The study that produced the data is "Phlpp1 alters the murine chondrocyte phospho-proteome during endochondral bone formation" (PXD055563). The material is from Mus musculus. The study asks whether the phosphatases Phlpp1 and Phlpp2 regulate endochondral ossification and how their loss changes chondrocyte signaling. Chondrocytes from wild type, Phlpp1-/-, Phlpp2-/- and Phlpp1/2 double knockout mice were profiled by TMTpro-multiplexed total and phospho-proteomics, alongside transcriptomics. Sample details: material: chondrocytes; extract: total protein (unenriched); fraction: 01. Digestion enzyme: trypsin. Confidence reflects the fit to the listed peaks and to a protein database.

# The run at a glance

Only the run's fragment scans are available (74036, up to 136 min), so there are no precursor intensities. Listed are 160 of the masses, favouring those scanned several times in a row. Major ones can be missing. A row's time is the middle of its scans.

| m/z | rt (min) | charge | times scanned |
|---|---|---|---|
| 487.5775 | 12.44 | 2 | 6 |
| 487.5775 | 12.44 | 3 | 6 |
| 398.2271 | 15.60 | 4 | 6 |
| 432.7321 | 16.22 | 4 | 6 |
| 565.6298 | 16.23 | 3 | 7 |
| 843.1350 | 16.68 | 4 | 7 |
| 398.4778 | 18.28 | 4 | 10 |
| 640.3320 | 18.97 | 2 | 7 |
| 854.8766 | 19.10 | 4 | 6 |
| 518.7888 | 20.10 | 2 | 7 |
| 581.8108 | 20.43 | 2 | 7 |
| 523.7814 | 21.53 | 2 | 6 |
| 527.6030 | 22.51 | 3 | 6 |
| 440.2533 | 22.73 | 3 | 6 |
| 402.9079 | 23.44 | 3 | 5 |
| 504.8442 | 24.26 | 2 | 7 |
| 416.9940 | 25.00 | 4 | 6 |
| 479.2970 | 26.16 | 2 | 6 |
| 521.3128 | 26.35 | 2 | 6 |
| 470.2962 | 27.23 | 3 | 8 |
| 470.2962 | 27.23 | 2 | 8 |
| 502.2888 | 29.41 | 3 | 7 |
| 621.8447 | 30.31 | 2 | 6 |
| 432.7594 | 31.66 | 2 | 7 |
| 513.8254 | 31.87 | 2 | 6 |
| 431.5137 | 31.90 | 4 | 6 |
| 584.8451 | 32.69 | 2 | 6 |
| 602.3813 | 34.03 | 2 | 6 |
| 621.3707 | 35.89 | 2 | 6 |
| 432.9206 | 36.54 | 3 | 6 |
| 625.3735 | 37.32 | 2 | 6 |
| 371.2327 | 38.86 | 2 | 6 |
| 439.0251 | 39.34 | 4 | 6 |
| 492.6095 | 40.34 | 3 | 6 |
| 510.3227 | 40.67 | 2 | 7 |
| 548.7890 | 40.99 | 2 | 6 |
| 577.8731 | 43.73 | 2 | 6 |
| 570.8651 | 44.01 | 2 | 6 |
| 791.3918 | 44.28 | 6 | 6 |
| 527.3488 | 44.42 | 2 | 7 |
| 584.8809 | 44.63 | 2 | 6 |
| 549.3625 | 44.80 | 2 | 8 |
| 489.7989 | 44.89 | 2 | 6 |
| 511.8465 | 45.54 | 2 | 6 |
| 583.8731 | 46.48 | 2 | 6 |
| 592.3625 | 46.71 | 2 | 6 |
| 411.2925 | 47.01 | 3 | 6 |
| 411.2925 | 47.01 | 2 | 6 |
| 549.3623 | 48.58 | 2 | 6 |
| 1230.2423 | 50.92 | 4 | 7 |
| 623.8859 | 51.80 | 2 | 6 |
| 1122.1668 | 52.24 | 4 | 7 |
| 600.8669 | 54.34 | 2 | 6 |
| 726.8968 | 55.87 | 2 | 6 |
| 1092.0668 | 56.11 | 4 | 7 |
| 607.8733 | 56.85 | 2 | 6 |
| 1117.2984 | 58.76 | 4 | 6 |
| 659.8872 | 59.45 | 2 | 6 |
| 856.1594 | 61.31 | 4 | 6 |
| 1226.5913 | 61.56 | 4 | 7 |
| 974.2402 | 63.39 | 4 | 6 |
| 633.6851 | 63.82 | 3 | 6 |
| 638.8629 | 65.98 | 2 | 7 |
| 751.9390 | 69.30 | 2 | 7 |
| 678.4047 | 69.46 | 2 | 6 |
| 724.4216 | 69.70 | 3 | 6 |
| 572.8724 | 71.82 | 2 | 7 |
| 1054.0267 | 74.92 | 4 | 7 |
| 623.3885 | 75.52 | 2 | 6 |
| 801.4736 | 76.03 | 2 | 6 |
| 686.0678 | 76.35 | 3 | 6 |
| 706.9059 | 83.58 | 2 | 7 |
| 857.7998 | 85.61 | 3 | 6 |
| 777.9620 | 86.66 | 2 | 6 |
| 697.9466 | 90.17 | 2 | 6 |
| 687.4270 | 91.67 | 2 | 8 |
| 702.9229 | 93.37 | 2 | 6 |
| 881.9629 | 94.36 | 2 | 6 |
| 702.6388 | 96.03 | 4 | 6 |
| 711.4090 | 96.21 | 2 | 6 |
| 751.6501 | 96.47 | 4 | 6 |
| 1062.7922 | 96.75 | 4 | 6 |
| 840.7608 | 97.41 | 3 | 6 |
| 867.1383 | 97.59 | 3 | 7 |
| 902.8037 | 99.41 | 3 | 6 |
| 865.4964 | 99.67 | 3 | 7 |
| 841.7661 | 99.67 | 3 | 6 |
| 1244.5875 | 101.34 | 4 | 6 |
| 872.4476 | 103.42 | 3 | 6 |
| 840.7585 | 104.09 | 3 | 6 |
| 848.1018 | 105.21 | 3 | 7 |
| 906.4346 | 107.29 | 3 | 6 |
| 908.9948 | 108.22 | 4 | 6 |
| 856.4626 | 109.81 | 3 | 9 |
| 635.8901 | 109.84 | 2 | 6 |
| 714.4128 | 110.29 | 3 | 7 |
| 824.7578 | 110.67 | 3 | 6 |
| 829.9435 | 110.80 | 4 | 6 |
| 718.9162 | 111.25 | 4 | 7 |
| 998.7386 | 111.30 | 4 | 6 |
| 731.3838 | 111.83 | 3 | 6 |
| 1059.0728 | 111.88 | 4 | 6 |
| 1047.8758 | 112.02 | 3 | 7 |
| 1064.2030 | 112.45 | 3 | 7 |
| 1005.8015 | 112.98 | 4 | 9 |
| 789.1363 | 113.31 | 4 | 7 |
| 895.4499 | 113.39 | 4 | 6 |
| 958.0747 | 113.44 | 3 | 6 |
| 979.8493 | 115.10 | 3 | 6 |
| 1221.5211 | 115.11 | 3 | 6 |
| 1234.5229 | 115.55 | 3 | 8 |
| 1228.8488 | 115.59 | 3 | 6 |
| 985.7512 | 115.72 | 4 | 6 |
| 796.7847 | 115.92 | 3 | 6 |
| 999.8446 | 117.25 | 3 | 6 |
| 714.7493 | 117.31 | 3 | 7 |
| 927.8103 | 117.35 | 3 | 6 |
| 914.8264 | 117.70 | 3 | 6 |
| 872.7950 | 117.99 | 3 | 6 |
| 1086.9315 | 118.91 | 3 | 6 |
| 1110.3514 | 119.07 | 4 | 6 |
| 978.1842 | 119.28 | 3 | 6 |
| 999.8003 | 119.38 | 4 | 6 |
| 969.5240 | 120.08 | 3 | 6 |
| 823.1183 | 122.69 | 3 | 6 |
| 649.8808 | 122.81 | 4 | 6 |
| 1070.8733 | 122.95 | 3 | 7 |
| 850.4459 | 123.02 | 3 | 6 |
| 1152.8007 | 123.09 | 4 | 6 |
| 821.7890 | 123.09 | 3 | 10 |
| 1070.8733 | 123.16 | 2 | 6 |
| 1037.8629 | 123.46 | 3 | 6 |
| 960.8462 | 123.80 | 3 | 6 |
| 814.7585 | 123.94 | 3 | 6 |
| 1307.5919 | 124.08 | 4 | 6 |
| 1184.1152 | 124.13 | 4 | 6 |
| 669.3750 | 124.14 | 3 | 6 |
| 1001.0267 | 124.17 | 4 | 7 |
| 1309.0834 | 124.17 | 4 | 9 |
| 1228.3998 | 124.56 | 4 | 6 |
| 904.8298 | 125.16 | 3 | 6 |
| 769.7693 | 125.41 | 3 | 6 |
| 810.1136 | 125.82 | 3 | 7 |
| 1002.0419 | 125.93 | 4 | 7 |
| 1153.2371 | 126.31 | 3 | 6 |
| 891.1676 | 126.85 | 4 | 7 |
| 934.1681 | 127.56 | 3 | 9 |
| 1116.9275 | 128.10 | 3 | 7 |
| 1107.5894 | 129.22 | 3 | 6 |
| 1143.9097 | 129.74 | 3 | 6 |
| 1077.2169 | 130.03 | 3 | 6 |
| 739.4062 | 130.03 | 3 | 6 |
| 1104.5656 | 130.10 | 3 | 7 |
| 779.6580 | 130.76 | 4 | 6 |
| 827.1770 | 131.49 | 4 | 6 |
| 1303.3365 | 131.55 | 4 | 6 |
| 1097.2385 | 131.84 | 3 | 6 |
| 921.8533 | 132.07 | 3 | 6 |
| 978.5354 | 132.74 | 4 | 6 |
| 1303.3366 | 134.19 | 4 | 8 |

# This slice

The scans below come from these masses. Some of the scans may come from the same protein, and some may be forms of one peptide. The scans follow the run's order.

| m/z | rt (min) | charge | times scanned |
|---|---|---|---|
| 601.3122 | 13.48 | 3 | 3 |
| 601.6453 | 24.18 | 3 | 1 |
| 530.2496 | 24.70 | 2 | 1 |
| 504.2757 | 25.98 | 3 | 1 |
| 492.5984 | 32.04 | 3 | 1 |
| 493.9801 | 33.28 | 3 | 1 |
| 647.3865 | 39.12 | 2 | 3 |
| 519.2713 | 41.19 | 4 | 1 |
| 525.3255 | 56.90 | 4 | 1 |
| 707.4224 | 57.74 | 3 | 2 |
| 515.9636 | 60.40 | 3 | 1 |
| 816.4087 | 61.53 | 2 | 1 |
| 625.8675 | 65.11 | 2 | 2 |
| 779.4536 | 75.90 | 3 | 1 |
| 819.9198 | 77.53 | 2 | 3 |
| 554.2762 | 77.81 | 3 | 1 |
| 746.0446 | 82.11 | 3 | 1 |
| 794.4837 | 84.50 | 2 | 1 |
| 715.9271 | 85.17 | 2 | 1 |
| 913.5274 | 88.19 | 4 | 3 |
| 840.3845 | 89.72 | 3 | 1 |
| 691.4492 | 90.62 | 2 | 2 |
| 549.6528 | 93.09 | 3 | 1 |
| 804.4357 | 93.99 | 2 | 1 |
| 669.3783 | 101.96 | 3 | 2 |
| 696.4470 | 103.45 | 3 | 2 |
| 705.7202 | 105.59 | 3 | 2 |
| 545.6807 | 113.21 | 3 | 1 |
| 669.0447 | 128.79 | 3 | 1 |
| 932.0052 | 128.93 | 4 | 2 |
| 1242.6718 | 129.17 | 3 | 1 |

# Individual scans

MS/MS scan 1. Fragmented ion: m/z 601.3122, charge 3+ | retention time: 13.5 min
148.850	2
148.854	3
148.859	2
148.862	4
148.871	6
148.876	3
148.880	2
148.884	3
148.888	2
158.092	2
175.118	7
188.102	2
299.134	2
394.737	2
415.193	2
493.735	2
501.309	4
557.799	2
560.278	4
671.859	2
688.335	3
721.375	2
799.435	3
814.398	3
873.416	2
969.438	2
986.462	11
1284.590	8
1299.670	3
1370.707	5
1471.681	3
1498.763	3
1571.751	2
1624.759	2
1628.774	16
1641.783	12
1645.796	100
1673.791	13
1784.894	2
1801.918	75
Explained peaks:
y1	175.118
y6	560.278
y7	688.335
y9	873.416
y10	986.462
y10²⁺	493.735
y13	1284.590
b8²⁺	557.799
b10	1299.670
b11	1370.707
b12²⁺	721.375
b13	1498.763
y1-NH3	158.092
y4-NH3	415.193
y10-NH3	969.438
b2-NH3	501.309
b5-NH3	799.435
p	1801.918
internal P(ox)GQ	299.134
Candidates, best first:
* (tmtpro)-GRP(ox)GQP(ox)GQQGAAGER: 70%

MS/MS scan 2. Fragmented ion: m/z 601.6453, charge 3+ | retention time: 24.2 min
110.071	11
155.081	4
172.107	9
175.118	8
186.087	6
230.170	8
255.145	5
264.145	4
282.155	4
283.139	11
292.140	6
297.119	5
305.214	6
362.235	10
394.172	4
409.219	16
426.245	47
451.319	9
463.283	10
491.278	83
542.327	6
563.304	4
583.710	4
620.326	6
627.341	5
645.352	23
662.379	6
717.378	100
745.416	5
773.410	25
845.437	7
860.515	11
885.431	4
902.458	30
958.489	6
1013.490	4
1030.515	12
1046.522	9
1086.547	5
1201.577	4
Explained peaks:
y1	175.118
y4	426.245
y5	563.304
y5²⁺	282.155
y6	620.326
y7	717.378
y8	845.437
y9	902.458
y10	1030.515
b1	362.235
b2	491.278
b4	645.352
b5	773.410
b7	958.489
b8	1086.547
y2-NH3	255.145
y4-NH3	409.219
y9-NH3	885.431
y10-NH3	1013.490
b4-H2O	627.341
a2	463.283
a5	745.416
internal PG	155.081
internal GQ	186.087
internal PGQ	283.139
internal PGH	292.140
Imm-H	110.071
whole tag	305.214
Candidates, best first:
* (tmtpro)-GEPGQQGQPGHPGPR: 99%

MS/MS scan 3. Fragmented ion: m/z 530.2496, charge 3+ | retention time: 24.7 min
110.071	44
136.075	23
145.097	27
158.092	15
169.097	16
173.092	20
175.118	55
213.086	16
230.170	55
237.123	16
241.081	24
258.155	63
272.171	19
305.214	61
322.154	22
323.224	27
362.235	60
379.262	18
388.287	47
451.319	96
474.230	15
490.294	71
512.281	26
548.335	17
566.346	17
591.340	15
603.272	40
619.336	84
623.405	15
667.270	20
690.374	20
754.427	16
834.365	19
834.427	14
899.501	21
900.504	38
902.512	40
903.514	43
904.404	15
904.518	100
Explained peaks:
y1	175.118
y2	322.154
y5	667.270
b1	362.235
b2	490.294
b3	619.336
b4	690.374
y1-NH3	158.092
y2-CH4SO	258.155
y4-CH4SO	474.230
y5-CH4SO	603.272
y8-CH4SO	904.404
a3	591.340
whole tag	305.214
Candidates, best first:
* (tmtpro)-GQEATEETDM(ox)R isolated at M+2: 99%

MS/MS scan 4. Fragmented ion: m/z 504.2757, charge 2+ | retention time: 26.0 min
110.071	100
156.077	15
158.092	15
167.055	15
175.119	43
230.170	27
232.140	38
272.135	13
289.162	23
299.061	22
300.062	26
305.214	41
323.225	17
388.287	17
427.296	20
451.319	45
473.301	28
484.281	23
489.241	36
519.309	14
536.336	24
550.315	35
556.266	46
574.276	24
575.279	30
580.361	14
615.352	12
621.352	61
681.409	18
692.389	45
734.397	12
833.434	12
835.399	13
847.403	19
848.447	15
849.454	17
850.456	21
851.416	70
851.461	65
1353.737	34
Explained peaks: -
Candidates, best first: unassigned

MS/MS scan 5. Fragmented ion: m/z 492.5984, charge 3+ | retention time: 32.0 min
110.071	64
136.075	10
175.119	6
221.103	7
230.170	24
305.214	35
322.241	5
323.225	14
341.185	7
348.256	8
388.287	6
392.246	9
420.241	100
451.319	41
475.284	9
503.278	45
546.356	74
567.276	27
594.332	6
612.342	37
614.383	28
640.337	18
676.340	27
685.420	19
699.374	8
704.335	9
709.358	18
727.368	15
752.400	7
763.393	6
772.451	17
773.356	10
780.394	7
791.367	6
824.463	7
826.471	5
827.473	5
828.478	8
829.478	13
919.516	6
Explained peaks:
y1	451.319
y2	614.383
y3	685.420
y4	772.451
b1	420.241
b2	567.276
b3	704.335
b4	791.367
b2-CH4SO	503.278
b3-CH4SO	640.337
b4-CH4SO	727.368
b4-H2O	773.356
a1	392.246
a3	676.340
Imm-H	110.071
Imm-Y	136.075
whole tag	305.214
Candidates, best first:
* (tmtpro)-DM(ox)HSAYK(tmtpro): 99%

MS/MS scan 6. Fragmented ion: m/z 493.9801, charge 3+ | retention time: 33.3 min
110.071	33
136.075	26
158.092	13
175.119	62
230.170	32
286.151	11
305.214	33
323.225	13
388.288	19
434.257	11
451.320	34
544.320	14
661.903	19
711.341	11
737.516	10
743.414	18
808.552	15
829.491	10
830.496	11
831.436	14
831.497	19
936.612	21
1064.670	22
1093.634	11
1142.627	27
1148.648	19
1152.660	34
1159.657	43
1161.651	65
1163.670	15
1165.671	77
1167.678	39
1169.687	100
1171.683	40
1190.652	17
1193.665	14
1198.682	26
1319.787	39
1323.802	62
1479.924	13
Explained peaks:
y1	175.119
y4	544.320
y6	743.414
b1	737.516
b2	808.552
b3	936.612
b4	1064.670
y1-NH3	158.092
y2-NH3	286.151
p	1479.924
whole tag	305.214
Candidates, best first:
* (tmtpro)-K(tmtpro)AQQLQR: 99%

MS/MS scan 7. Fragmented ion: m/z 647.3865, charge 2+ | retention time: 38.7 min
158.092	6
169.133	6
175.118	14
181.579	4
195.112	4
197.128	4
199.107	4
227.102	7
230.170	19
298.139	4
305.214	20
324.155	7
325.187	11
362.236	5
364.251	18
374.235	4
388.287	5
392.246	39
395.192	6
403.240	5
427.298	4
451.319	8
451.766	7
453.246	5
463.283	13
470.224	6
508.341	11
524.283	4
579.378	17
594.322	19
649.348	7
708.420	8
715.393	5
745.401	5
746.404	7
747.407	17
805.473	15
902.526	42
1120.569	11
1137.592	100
Explained peaks:
y1	451.319
y2	508.341
y3	579.378
y4	708.420
y5	805.473
y5²⁺	403.240
y6	902.526
y6²⁺	451.766
b1	392.246
b4	715.393
a1	364.251
internal PEA	298.139
internal PPE	324.155
internal PPEA	395.192
whole tag	305.214
Candidates, best first:
* (tmtpro)-SPPEAGK(tmtpro): 99%

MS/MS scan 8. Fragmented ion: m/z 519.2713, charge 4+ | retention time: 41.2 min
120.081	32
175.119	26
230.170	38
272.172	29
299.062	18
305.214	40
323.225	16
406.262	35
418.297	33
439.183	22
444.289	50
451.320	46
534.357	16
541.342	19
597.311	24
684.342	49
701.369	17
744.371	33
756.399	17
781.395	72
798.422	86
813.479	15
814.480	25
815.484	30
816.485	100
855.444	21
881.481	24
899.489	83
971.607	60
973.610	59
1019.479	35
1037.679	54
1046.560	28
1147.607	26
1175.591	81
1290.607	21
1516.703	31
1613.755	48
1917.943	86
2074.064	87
Explained peaks:
y1	175.119
y2	272.172
y6	701.369
y7	798.422
y11	1290.607
y13	1516.703
y14	1613.755
b5	899.489
b6	1046.560
b7	1175.591
y5-NH3	597.311
y6-NH3	684.342
y7-NH3	781.395
b2-NH3	541.342
b5-H2O	881.481
a7	1147.607
p	2074.064
internal PPED	439.183
Imm-F	120.081
whole tag	305.214
Candidates, best first:
* (tmtpro)-RPPEDFETPSGERPR: 99%

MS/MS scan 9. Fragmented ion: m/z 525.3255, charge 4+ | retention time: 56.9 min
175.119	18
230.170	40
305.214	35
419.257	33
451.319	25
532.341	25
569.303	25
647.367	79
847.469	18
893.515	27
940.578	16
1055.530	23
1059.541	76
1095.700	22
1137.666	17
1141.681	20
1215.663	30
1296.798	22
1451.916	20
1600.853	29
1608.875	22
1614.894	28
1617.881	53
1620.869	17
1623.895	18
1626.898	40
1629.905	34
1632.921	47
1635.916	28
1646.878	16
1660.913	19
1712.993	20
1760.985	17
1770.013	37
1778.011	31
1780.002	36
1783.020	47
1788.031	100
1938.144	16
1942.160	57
Explained peaks:
y1	451.319
y4	1095.700
y7	1451.916
b1	419.257
b2	532.341
b3	647.367
b8	1215.663
whole tag	305.214
Candidates, best first:
* (tmtpro)-NLDISRPDK(tmtpro)K(tmtpro): 99%

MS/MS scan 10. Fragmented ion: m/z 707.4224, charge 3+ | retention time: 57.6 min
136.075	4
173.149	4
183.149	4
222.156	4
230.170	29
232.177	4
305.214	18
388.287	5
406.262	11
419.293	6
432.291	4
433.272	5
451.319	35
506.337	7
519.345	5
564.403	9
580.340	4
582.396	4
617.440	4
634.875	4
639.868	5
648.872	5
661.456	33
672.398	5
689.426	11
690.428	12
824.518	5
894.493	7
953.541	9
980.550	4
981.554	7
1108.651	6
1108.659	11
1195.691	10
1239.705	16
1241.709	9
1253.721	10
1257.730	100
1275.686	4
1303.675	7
Explained peaks:
y1	451.319
y2	564.403
y3	661.456
y4	824.518
b4	1108.659
b5	1195.691
b6²⁺	648.872
b6-H2O²⁺	639.868
Imm-Y	136.075
whole tag	305.214
Candidates, best first:
* (tmtpro)-K(tmtpro)QQDSTYPIK(tmtpro): 98%

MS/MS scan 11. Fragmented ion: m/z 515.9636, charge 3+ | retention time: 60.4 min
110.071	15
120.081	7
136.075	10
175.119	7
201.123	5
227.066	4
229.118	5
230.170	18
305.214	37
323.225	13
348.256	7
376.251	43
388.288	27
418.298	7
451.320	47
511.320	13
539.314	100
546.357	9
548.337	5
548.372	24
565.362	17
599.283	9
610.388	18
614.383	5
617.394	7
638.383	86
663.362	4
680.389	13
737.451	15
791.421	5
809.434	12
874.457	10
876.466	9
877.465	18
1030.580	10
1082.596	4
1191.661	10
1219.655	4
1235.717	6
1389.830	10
Explained peaks:
y1	451.320
y2	565.362
y3	680.389
y4	809.434
b1	376.251
b2	539.314
b3	638.383
b4	737.451
y2-NH3	548.337
y3-NH3	663.362
y4-H2O	791.421
a1	348.256
a2	511.320
a3	610.388
internal VE-CO	201.123
internal VE	229.118
Imm-Y	136.075
whole tag	305.214
Candidates, best first:
* (tmtpro)-AYVVEDNK(tmtpro): 99%

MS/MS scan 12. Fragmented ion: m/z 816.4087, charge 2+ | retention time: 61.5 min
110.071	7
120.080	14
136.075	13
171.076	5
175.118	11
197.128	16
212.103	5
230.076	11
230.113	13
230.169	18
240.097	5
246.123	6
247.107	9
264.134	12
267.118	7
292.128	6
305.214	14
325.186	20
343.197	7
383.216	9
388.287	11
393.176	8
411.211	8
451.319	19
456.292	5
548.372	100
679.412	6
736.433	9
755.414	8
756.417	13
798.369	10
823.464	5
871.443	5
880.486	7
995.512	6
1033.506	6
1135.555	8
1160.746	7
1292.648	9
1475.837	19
Explained peaks:
y1	451.319
y2	548.372
y3	679.412
y4	736.433
y5	823.464
y6	880.486
y7	995.512
b3	343.197
b2-H2O	197.128
b3-H2O	325.186
internal TQ-H2O	212.103
internal TQ	230.113
internal QY-CO	264.134
internal QY	292.128
internal TQY	393.176
Imm-Y	136.075
whole tag	305.214
Candidates, best first:
* LTQYMDGSGMPK(tmtpro): 99%

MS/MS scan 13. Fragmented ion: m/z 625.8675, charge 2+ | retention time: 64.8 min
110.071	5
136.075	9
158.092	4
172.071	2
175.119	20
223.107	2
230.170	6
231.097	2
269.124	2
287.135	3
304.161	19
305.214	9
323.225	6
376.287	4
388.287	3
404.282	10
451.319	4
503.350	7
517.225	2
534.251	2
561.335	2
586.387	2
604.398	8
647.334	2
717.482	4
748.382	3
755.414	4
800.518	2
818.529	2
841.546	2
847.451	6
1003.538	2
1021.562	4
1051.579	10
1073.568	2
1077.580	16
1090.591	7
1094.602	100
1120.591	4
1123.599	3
Explained peaks:
y1	175.119
y2	304.161
y4	534.251
y5	647.334
y6	748.382
y7	847.451
b1	404.282
b2	503.350
b3	604.398
b4	717.482
b5	818.529
y1-NH3	158.092
y2-NH3	287.135
y4-NH3	517.225
b3-H2O	586.387
b5-H2O	800.518
a1	376.287
whole tag	305.214
Candidates, best first:
* (tmtpro)-VVTLTEER: 99%

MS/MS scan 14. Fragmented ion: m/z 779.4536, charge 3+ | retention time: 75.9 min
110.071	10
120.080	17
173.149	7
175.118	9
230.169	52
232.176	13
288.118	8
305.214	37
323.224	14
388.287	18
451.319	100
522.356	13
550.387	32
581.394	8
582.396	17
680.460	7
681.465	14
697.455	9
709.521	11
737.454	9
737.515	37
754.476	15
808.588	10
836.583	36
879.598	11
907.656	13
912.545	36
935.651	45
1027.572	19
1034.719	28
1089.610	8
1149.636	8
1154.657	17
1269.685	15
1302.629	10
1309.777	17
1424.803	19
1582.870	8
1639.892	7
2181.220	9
Explained peaks:
y1	451.319
y2	550.387
y3	697.455
y4	754.476
y6	912.545
y7	1027.572
y9	1302.629
b1	737.515
b2	836.583
b3	935.651
b4	1034.719
b6	1309.777
b7	1424.803
b9	1582.870
b10	1639.892
y4-NH3	737.454
a1	709.521
a2	808.588
a3	907.656
Imm-F	120.080
whole tag	305.214
Candidates, best first:
* (tmtpro)-K(tmtpro)VVVC(cam)DN(deam)GTGFVK(tmtpro): 99%

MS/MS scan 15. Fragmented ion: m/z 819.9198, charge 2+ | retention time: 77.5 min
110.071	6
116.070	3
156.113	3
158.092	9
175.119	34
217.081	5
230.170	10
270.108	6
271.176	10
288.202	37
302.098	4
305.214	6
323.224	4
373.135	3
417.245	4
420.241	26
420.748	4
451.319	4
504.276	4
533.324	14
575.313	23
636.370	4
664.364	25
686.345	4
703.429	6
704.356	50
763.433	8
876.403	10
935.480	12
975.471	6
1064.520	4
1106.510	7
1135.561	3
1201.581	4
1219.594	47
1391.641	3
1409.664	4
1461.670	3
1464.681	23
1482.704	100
Explained peaks:
y1	175.119
y2	288.202
y3	417.245
y4	504.276
y5	575.313
y6	704.356
y8	876.403
y9	975.471
y10	1106.510
y11	1219.594
b1	420.241
b2	533.324
b3	664.364
b4	763.433
b6	935.480
b7	1064.520
b8	1135.561
y1-NH3	158.092
y2-NH3	271.176
y6-H2O	686.345
y11-H2O	1201.581
a3	636.370
internal SE	217.081
internal GDE	302.098
internal GDEA	373.135
whole tag	305.214
Candidates, best first:
* (tmtpro)-DLMVGDEASELR: 99%

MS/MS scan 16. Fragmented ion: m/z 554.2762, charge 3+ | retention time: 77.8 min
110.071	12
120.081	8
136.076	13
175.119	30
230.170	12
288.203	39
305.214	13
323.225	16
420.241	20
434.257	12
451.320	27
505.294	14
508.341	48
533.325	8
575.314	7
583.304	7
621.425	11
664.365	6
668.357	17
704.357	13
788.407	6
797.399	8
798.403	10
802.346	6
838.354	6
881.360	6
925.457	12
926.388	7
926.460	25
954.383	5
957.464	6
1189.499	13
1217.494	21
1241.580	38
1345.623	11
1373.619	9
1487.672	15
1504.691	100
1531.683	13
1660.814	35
Relative to scan 15, the neutral mass is about 21.98 Da heavier. Shared peaks include scan 15's b1, b2, b3, y1, y2, y5 and y6. Shifted by that mass: scan 15's b6 to 957.464, y11 to 1241.580.
Explained peaks:
y1	175.119
y2	288.203
y5	575.314
y6	704.357
y11	1241.580
b1	420.241
b2	533.325
b3	664.365
b6	957.464
b10	1373.619
y8-NH3	881.360
a10	1345.623
p	1660.814
whole tag	305.214
Candidates, best first:
* (tmtpro)-DLMVGDEASELR with a sodium ion in place of a proton (+21.982 Da) (unlocalised): 90%

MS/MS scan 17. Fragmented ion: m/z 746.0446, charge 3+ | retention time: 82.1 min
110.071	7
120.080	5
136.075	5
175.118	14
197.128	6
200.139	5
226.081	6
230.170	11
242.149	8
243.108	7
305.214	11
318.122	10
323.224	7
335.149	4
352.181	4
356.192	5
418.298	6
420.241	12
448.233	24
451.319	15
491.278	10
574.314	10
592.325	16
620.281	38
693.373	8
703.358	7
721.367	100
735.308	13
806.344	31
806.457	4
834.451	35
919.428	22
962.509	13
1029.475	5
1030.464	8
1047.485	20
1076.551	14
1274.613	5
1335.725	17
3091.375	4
Explained peaks:
y1	175.118
y2	335.149
y3	448.233
y5	620.281
y6	735.308
y7	806.344
y8	919.428
y9	1047.485
y11	1274.613
b1	420.241
b2	491.278
b3	592.325
b4	721.367
b5	834.451
b6	962.509
b7	1076.551
y2-NH3	318.122
y9-H2O	1029.475
y9-NH3	1030.464
b3-H2O	574.314
b4-H2O	703.358
a4	693.373
a5	806.457
internal IQ	242.149
internal QN	243.108
internal IQN	356.192
whole tag	305.214
Candidates, best first:
* (tmtpro)-DATEIQNIQIADGDIC(cam)R: 99%

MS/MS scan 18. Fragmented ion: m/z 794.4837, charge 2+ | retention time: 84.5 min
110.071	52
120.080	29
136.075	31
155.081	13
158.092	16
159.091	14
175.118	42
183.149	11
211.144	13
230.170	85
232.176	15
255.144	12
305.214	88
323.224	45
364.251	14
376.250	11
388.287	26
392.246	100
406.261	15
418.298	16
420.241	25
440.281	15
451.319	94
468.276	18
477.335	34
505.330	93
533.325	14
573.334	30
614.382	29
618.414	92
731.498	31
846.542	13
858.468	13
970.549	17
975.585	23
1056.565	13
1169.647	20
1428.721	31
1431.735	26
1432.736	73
Explained peaks:
y1	451.319
y2	614.382
y5	970.549
b1	392.246
b2	505.330
b3	618.414
b4	731.498
a1	364.251
a2	477.335
Imm-Y	136.075
whole tag	305.214
Candidates, best first:
* (tmtpro)-SIILNEYK(tmtpro): 99%

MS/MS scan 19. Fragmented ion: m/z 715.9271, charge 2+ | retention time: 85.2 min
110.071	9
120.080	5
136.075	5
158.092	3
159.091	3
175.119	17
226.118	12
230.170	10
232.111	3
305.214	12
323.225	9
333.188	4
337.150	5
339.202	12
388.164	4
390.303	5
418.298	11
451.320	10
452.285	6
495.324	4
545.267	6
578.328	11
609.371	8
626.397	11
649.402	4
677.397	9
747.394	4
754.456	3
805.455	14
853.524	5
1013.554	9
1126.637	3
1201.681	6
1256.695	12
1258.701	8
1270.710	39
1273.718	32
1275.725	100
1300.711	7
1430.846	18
Explained peaks:
y1	175.119
y5	626.397
y6	754.456
y7	853.524
y8	1013.554
b1	418.298
b2	578.328
b3	677.397
b4	805.455
y1-NH3	158.092
y5-NH3	609.371
a1	390.303
a3	649.402
p	1430.846
internal PQL	339.202
internal C(cam)VQ	388.164
internal PQLL	452.285
whole tag	305.214
Candidates, best first:
* (tmtpro)-LC(cam)VQPQLLR: 99%

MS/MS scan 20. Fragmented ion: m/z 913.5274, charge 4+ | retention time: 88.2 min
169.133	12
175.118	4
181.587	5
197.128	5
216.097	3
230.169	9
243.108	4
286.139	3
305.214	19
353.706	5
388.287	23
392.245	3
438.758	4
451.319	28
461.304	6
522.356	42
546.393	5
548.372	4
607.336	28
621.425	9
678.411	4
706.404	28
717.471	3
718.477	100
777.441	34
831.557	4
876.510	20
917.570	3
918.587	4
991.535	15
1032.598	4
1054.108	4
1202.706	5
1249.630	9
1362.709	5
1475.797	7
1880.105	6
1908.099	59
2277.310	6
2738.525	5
Explained peaks:
y1	451.319
y2	522.356
y3	621.425
y4	718.477
y5	831.557
y6	918.587
b1	392.245
b3	607.336
b4	706.404
b5	777.441
b6	876.510
b7	991.535
b11	1249.630
b12	1362.709
b13	1475.797
b14	1908.099
a4	678.411
a14	1880.105
internal PV-CO	169.133
internal PV	197.128
internal TN	216.097
internal QN	243.108
internal AVD	286.139
internal LK(tmtpro)	546.393
whole tag	305.214
Candidates, best first:
* (tmtpro)-STNVAVDSGGGLLK(tmtpro)PTVASQNQSLPVAK(tmtpro): 99%

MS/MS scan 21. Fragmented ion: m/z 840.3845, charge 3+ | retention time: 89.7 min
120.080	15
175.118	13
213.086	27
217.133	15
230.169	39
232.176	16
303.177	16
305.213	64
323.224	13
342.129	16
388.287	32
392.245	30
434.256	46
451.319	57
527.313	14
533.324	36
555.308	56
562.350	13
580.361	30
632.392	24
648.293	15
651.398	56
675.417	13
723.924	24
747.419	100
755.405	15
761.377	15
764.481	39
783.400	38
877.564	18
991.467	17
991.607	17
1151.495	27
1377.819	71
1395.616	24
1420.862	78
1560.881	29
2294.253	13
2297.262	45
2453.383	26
Explained peaks:
y1	175.118
y2	303.177
y5	648.293
y6	761.377
y8	991.467
y9	1151.495
y11	1395.616
b1	392.245
b2	555.308
b4	783.400
a2	527.313
a4	755.405
internal PDE	342.129
Imm-F	120.080
whole tag	305.213
Candidates, best first:
* (tmtpro)-SYPMPDEPFC(cam)TELSEEQR: 99%

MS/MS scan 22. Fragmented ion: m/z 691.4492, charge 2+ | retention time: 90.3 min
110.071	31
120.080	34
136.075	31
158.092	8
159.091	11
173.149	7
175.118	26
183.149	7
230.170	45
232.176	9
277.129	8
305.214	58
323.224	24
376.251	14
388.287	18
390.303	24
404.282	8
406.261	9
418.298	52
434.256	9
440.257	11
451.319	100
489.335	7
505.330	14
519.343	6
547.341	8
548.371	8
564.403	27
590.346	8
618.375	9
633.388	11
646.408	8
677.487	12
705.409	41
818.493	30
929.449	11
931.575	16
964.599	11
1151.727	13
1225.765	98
Explained peaks:
y1	451.319
y2	564.403
y3	677.487
y6	964.599
b1	418.298
b2	505.330
b4	705.409
b5	818.493
b6	931.575
a1	390.303
a3	548.371
whole tag	305.214
Candidates, best first:
* (tmtpro)-LSAEILK(tmtpro): 70%
* (tmtpro)-LSAELLK(tmtpro): 30%
These differ only by I and L, which have the same mass.

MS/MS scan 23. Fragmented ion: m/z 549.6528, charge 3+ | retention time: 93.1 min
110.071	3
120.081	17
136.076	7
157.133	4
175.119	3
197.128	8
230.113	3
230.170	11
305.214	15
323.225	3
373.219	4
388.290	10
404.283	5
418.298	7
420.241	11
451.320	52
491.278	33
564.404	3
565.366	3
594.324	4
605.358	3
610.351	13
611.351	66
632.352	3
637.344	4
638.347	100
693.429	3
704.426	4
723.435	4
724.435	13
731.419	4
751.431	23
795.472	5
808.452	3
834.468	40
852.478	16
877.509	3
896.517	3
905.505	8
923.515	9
Explained peaks:
y1	451.320
y2	611.351
y3	724.435
y4	795.472
y5	896.517
b1	420.241
b2	491.278
b3	638.347
b4	751.431
b5	852.478
b6	923.515
y2-NH3	594.324
y8-H2O²⁺	605.358
b5-H2O	834.468
b6-H2O	905.505
a3	610.351
a4	723.435
Imm-F	120.081
whole tag	305.214
Candidates, best first:
* (tmtpro)-DAFITAIC(cam)K(tmtpro): 99%

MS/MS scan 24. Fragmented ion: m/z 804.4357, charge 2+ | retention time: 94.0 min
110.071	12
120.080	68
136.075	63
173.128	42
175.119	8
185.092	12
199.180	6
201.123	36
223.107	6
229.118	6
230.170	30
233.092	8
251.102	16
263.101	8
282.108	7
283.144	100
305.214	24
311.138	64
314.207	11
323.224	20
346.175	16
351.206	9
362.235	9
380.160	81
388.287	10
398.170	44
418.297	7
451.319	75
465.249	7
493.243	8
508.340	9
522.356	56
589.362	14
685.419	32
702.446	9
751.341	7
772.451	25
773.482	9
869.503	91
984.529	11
Explained peaks:
y1	451.319
y2	522.356
y3	685.419
y4	772.451
y5	869.503
y6	984.529
b2	311.138
b3	398.170
b3-H2O	380.160
b4-H2O	493.243
a2	283.144
internal SL-CO	173.128
internal PS	185.092
internal SL	201.123
internal YS-CO	223.107
internal LD	229.118
internal YS-H2O	233.092
internal YS	251.102
internal SLL	314.207
Imm-F	120.080
Imm-Y	136.075
whole tag	305.214
Candidates, best first:
* FYSLLDPSYAK(tmtpro): 99%

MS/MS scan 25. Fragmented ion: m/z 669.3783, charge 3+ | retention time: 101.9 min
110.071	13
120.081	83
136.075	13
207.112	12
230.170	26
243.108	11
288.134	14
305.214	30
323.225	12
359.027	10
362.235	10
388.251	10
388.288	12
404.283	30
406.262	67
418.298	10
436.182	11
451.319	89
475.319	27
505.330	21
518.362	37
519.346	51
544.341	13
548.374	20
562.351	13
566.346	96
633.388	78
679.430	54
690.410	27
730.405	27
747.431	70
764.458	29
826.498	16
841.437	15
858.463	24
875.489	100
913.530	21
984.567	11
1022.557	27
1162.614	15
Explained peaks:
y1	451.319
y2	566.346
y3	679.430
y4	826.498
y5	913.530
y6	984.567
b1	406.262
b2	519.346
b3	633.388
b4	747.431
b5	875.489
b6	1022.557
b4-NH3	730.405
b5-NH3	858.463
b8-H2O	1162.614
internal NQ	243.108
Imm-F	120.081
whole tag	305.214
Candidates, best first:
* (tmtpro)-TLNNQFASFIDK(tmtpro): 99%

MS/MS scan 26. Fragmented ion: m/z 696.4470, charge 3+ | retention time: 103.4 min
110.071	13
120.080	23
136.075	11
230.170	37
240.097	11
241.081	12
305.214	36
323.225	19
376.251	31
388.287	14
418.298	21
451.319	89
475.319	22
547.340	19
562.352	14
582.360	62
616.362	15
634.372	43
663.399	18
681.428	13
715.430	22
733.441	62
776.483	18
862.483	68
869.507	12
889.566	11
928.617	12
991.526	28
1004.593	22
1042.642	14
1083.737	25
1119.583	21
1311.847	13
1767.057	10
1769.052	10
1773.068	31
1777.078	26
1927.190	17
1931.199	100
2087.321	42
Explained peaks:
y1	451.319
y4	1083.737
y6	1311.847
b1	376.251
b2	475.319
b3	562.352
b4	663.399
b5	776.483
b6	889.566
b7	1004.593
p	2087.321
whole tag	305.214
Candidates, best first:
* (tmtpro)-AVSTLIDSLK(tmtpro)K(tmtpro): 99%
Likely interfering peptide: (tmtpro)-LESVEEQVSTVMK(tmtpro)/3 at m/z 696.39, with b2 547.340, y2 582.360, b3 634.372, y3 681.428, b4 733.441, b5 862.483, y5 869.507, b6 991.526, b7 1119.583

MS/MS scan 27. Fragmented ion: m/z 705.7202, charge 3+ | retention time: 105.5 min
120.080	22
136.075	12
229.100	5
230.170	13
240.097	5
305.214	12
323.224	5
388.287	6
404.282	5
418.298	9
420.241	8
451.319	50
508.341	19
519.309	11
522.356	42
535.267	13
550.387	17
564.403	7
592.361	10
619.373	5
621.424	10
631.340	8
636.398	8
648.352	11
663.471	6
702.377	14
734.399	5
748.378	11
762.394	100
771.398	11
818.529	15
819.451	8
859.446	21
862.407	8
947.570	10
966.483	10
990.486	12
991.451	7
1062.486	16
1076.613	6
Explained peaks:
y1	451.319
y2	550.387
y3	663.471
b2	631.340
b3	702.377
b4	862.407
b5	991.451
b6	1062.486
y10-NH3²⁺	734.399
Imm-Y	136.075
whole tag	305.214
Candidates, best first:
* (tmtpro)-YYAC(cam)EALYNIVK(tmtpro): 99%
Likely interfering peptide: (tmtpro)-ISSLLEEQFQQGK(tmtpro)/3 at m/z 705.74, with y2 508.341, b3 592.361, y3 636.398, b5 818.529, b6 947.570, b7 1076.613

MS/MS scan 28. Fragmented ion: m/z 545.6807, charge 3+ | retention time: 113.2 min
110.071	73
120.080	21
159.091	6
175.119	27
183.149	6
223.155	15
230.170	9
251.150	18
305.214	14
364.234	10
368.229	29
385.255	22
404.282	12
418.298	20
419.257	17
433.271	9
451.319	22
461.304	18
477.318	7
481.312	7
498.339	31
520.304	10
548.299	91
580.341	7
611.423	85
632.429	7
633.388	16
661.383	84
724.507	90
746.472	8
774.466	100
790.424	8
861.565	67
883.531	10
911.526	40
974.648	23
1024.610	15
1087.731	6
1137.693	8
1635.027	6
Explained peaks:
y1	175.119
y3	385.255
y4	498.339
y5	611.423
y6	724.507
y7	861.565
y8	974.648
y9	1087.731
b1	419.257
b2	548.299
b3	661.383
b4	774.466
b5	911.526
b6	1024.610
b7	1137.693
y3-NH3	368.229
y4-NH3	481.312
a2	520.304
a3	633.388
a4	746.472
a5	883.531
p	1635.027
internal LH-CO	223.155
internal LH	251.150
internal ILH	364.234
internal ILHL	477.318
Imm-H	110.071
whole tag	305.214
Candidates, best first:
* (tmtpro)-NEILHLILPLR: 99%

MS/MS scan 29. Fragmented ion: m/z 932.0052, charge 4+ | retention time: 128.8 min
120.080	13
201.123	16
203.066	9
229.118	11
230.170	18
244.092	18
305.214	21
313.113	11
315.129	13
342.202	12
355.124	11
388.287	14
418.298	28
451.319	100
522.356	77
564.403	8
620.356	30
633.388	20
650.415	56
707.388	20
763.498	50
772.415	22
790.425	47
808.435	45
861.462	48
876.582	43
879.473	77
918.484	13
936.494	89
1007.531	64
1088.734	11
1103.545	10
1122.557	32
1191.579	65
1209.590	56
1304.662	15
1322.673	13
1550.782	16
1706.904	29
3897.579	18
Explained peaks:
y1	451.319
y2	522.356
y3	650.415
y4	763.498
y5	876.582
y7	1088.734
b1	418.298
b3	620.356
b4	707.388
b5	808.435
b6	879.473
b7	936.494
b8	1007.531
b9	1122.557
b10	1209.590
b11	1322.673
b13	1550.782
y3-NH3	633.388
b5-H2O	790.425
b6-H2O	861.462
b7-H2O	918.484
b10-H2O	1191.579
b11-H2O	1304.662
internal SL	201.123
internal SD	203.066
internal LD	229.118
internal DQ	244.092
internal ADQ	315.129
internal LLD	342.202
whole tag	305.214
Candidates, best first:
* (tmtpro)-LSDSTAGADSLLDISSEADQQDLLVLLQAK(tmtpro): 99%

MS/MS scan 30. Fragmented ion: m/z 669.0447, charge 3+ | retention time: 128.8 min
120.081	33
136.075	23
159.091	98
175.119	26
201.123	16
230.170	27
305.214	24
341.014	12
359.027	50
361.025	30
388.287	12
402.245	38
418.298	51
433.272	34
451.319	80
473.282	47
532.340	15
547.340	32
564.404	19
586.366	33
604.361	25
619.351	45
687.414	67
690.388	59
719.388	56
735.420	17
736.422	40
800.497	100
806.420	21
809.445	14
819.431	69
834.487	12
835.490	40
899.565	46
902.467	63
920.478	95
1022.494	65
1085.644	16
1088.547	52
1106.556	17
Explained peaks:
y1	175.119
y4	402.245
y5	473.282
y6	586.366
y7	687.414
y8	800.497
y9	899.565
y10	1085.644
b1	433.272
b2	619.351
b3	690.388
b4	819.431
b5	920.478
b6	1106.556
b5-H2O	902.467
b6-H2O	1088.547
Imm-W	159.091
whole tag	305.214
Candidates, best first:
* (tmtpro)-QWAETWVLTLAGVAR: 99%

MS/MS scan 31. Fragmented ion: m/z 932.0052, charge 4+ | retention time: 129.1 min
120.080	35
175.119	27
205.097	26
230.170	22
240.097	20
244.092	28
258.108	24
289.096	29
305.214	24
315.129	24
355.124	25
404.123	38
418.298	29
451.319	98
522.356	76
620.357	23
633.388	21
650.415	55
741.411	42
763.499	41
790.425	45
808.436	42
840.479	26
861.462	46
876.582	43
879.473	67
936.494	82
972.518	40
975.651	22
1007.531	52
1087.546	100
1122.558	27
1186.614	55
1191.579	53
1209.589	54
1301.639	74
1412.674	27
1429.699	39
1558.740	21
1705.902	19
Same precursor as scan 29 and at about the same time. Recurring here: that scan's b8, b9, b10, y1, y2, y3, y4 and y5.
Explained peaks:
y1	451.319
y2	522.356
y3	650.415
y4	763.499
y5	876.582
y6	975.651
b1	418.298
b3	620.357
b5	808.436
b6	879.473
b7	936.494
b8	1007.531
b9	1122.558
b10	1209.589
y3-NH3	633.388
b5-H2O	790.425
b6-H2O	861.462
b10-H2O	1191.579
internal DQ	244.092
internal ADQ	315.129
whole tag	305.214
Candidates, best first:
* (tmtpro)-LSDSTAGADSLLDISSEADQQDLLVLLQAK(tmtpro): 90%

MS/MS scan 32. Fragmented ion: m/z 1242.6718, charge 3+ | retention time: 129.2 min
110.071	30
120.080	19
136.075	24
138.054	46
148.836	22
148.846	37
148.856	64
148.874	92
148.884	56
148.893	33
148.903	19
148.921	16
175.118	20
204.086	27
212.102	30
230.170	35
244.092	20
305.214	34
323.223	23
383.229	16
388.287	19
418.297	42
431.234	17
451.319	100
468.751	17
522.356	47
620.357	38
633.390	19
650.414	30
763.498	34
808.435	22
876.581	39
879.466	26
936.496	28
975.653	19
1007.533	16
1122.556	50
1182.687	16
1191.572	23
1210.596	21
Explained peaks:
y1	451.319
y2	522.356
y3	650.414
y4	763.498
y5	876.581
y6	975.653
b1	418.297
b3	620.357
b5	808.435
b6	879.466
b7	936.496
b8	1007.533
b9	1122.556
y3-NH3	633.390
b10-H2O	1191.572
internal DQ	244.092
whole tag	305.214
Candidates, best first:
* (tmtpro)-LSDSTAGADSLLDISSEADQQDLLVLLQAK(tmtpro) isolated at M+1: 90%

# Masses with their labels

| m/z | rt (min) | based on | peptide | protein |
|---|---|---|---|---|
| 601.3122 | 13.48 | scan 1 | (tmtpro)-GRP(ox)GQP(ox)GQQGAAGER (uncertain) | Col27a1, if the peptide is right |
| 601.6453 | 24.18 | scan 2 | (tmtpro)-GEPGQQGQPGHPGPR | Col27a1 |
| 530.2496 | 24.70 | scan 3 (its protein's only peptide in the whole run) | (tmtpro)-GQEATEETDM(ox)R isolated at M+2 | Nek1 (rests on one peptide) |
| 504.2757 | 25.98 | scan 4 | no label | - |
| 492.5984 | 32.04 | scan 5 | (tmtpro)-DM(ox)HSAYK(tmtpro) | Snrnp70 |
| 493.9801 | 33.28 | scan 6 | (tmtpro)-K(tmtpro)AQQLQR | Cox4i2 |
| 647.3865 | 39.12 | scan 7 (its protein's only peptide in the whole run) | (tmtpro)-SPPEAGK(tmtpro) | Gpr107 (rests on one peptide) |
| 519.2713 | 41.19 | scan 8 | (tmtpro)-RPPEDFETPSGERPR | Gtf3c2 |
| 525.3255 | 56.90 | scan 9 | (tmtpro)-NLDISRPDK(tmtpro)K(tmtpro) | Stt3a |
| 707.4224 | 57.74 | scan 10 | (tmtpro)-K(tmtpro)QQDSTYPIK(tmtpro) | Stt3a |
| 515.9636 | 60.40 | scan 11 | (tmtpro)-AYVVEDNK(tmtpro) | Trappc8 |
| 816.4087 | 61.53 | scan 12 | LTQYMDGSGMPK(tmtpro) | Camk2d |
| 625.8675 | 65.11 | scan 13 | (tmtpro)-VVTLTEER | Cox4i2 |
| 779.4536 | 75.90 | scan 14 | (tmtpro)-K(tmtpro)VVVC(cam)DN(deam)GTGFVK(tmtpro) | Actr2 |
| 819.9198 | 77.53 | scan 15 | (tmtpro)-DLMVGDEASELR | Actr2 |
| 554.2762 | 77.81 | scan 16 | (tmtpro)-DLMVGDEASELR with a sodium ion in place of a proton (+21.982 Da) (unlocalised) | Actr2 |
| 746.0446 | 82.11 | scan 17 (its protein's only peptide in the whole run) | (tmtpro)-DATEIQNIQIADGDIC(cam)R | Vps26c (rests on one peptide) |
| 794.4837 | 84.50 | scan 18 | (tmtpro)-SIILNEYK(tmtpro) | Pnpt1 |
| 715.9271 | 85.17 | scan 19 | (tmtpro)-LC(cam)VQPQLLR | Mon2 |
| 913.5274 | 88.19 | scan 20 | (tmtpro)-STNVAVDSGGGLLK(tmtpro)PTVASQNQSLPVAK(tmtpro) | a variant or close relative of Picalm |
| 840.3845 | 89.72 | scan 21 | (tmtpro)-SYPMPDEPFC(cam)TELSEEQR | Cox4i2 |
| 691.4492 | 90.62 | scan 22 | (tmtpro)-LSAEILK(tmtpro) (I or L uncertain) | Trappc8 (or a close relative) |
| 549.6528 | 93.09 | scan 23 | (tmtpro)-DAFITAIC(cam)K(tmtpro) | Mon2 |
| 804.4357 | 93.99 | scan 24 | FYSLLDPSYAK(tmtpro) | Stt3a |
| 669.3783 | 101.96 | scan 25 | (tmtpro)-TLNNQFASFIDK(tmtpro) | - |
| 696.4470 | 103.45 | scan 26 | (tmtpro)-AVSTLIDSLK(tmtpro)K(tmtpro) | Mon2 |
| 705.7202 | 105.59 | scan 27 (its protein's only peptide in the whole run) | (tmtpro)-YYAC(cam)EALYNIVK(tmtpro) | Vac14 (rests on one peptide) |
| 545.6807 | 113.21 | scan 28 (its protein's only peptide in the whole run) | (tmtpro)-NEILHLILPLR | Wdr73 (rests on one peptide) |
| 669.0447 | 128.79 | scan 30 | (tmtpro)-QWAETWVLTLAGVAR | Mon2 |
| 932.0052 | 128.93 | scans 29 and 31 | (tmtpro)-LSDSTAGADSLLDISSEADQQDLLVLLQAK(tmtpro) | Rai14 |
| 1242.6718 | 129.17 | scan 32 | (tmtpro)-LSDSTAGADSLLDISSEADQQDLLVLLQAK(tmtpro) isolated at M+1 | Rai14 |

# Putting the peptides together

- Scans 6, 13 and 21: 3 peptides of Cytochrome c oxidase subunit 4 isoform 2, mitochondrial (Cox4i2, Q91W29). These scans cover residues 46-63 and 133-147 of its 172 residues.
- Scans 9, 10 and 24: 3 peptides of Dolichyl-diphosphooligosaccharide--protein glycosyltransferase subunit STT3A (Stt3a, P46978). These scans cover residues 330-340, 432-441 and 444-453 of its 705 residues.
- Scans 11 and 22: 2 peptides of Trafficking protein particle complex 8 (Trappc8, A0A286YCX6). These scans cover residues 508-514 and 1248-1255 of its 1437 residues. 1 of the peptides could also come from a close relative.
- Scans 14, 15 and 16: 2 peptides of Actin-related protein 2 (Actr2, P61161). These scans cover residues 7-19 and 54-65 of its 394 residues.
- Scans 19, 23, 26 and 30: 4 peptides of Protein MON2 homolog (Mon2, Q80TL7). These scans cover residues 361-369, 599-607, 1108-1122 and 1646-1656 of its 1715 residues.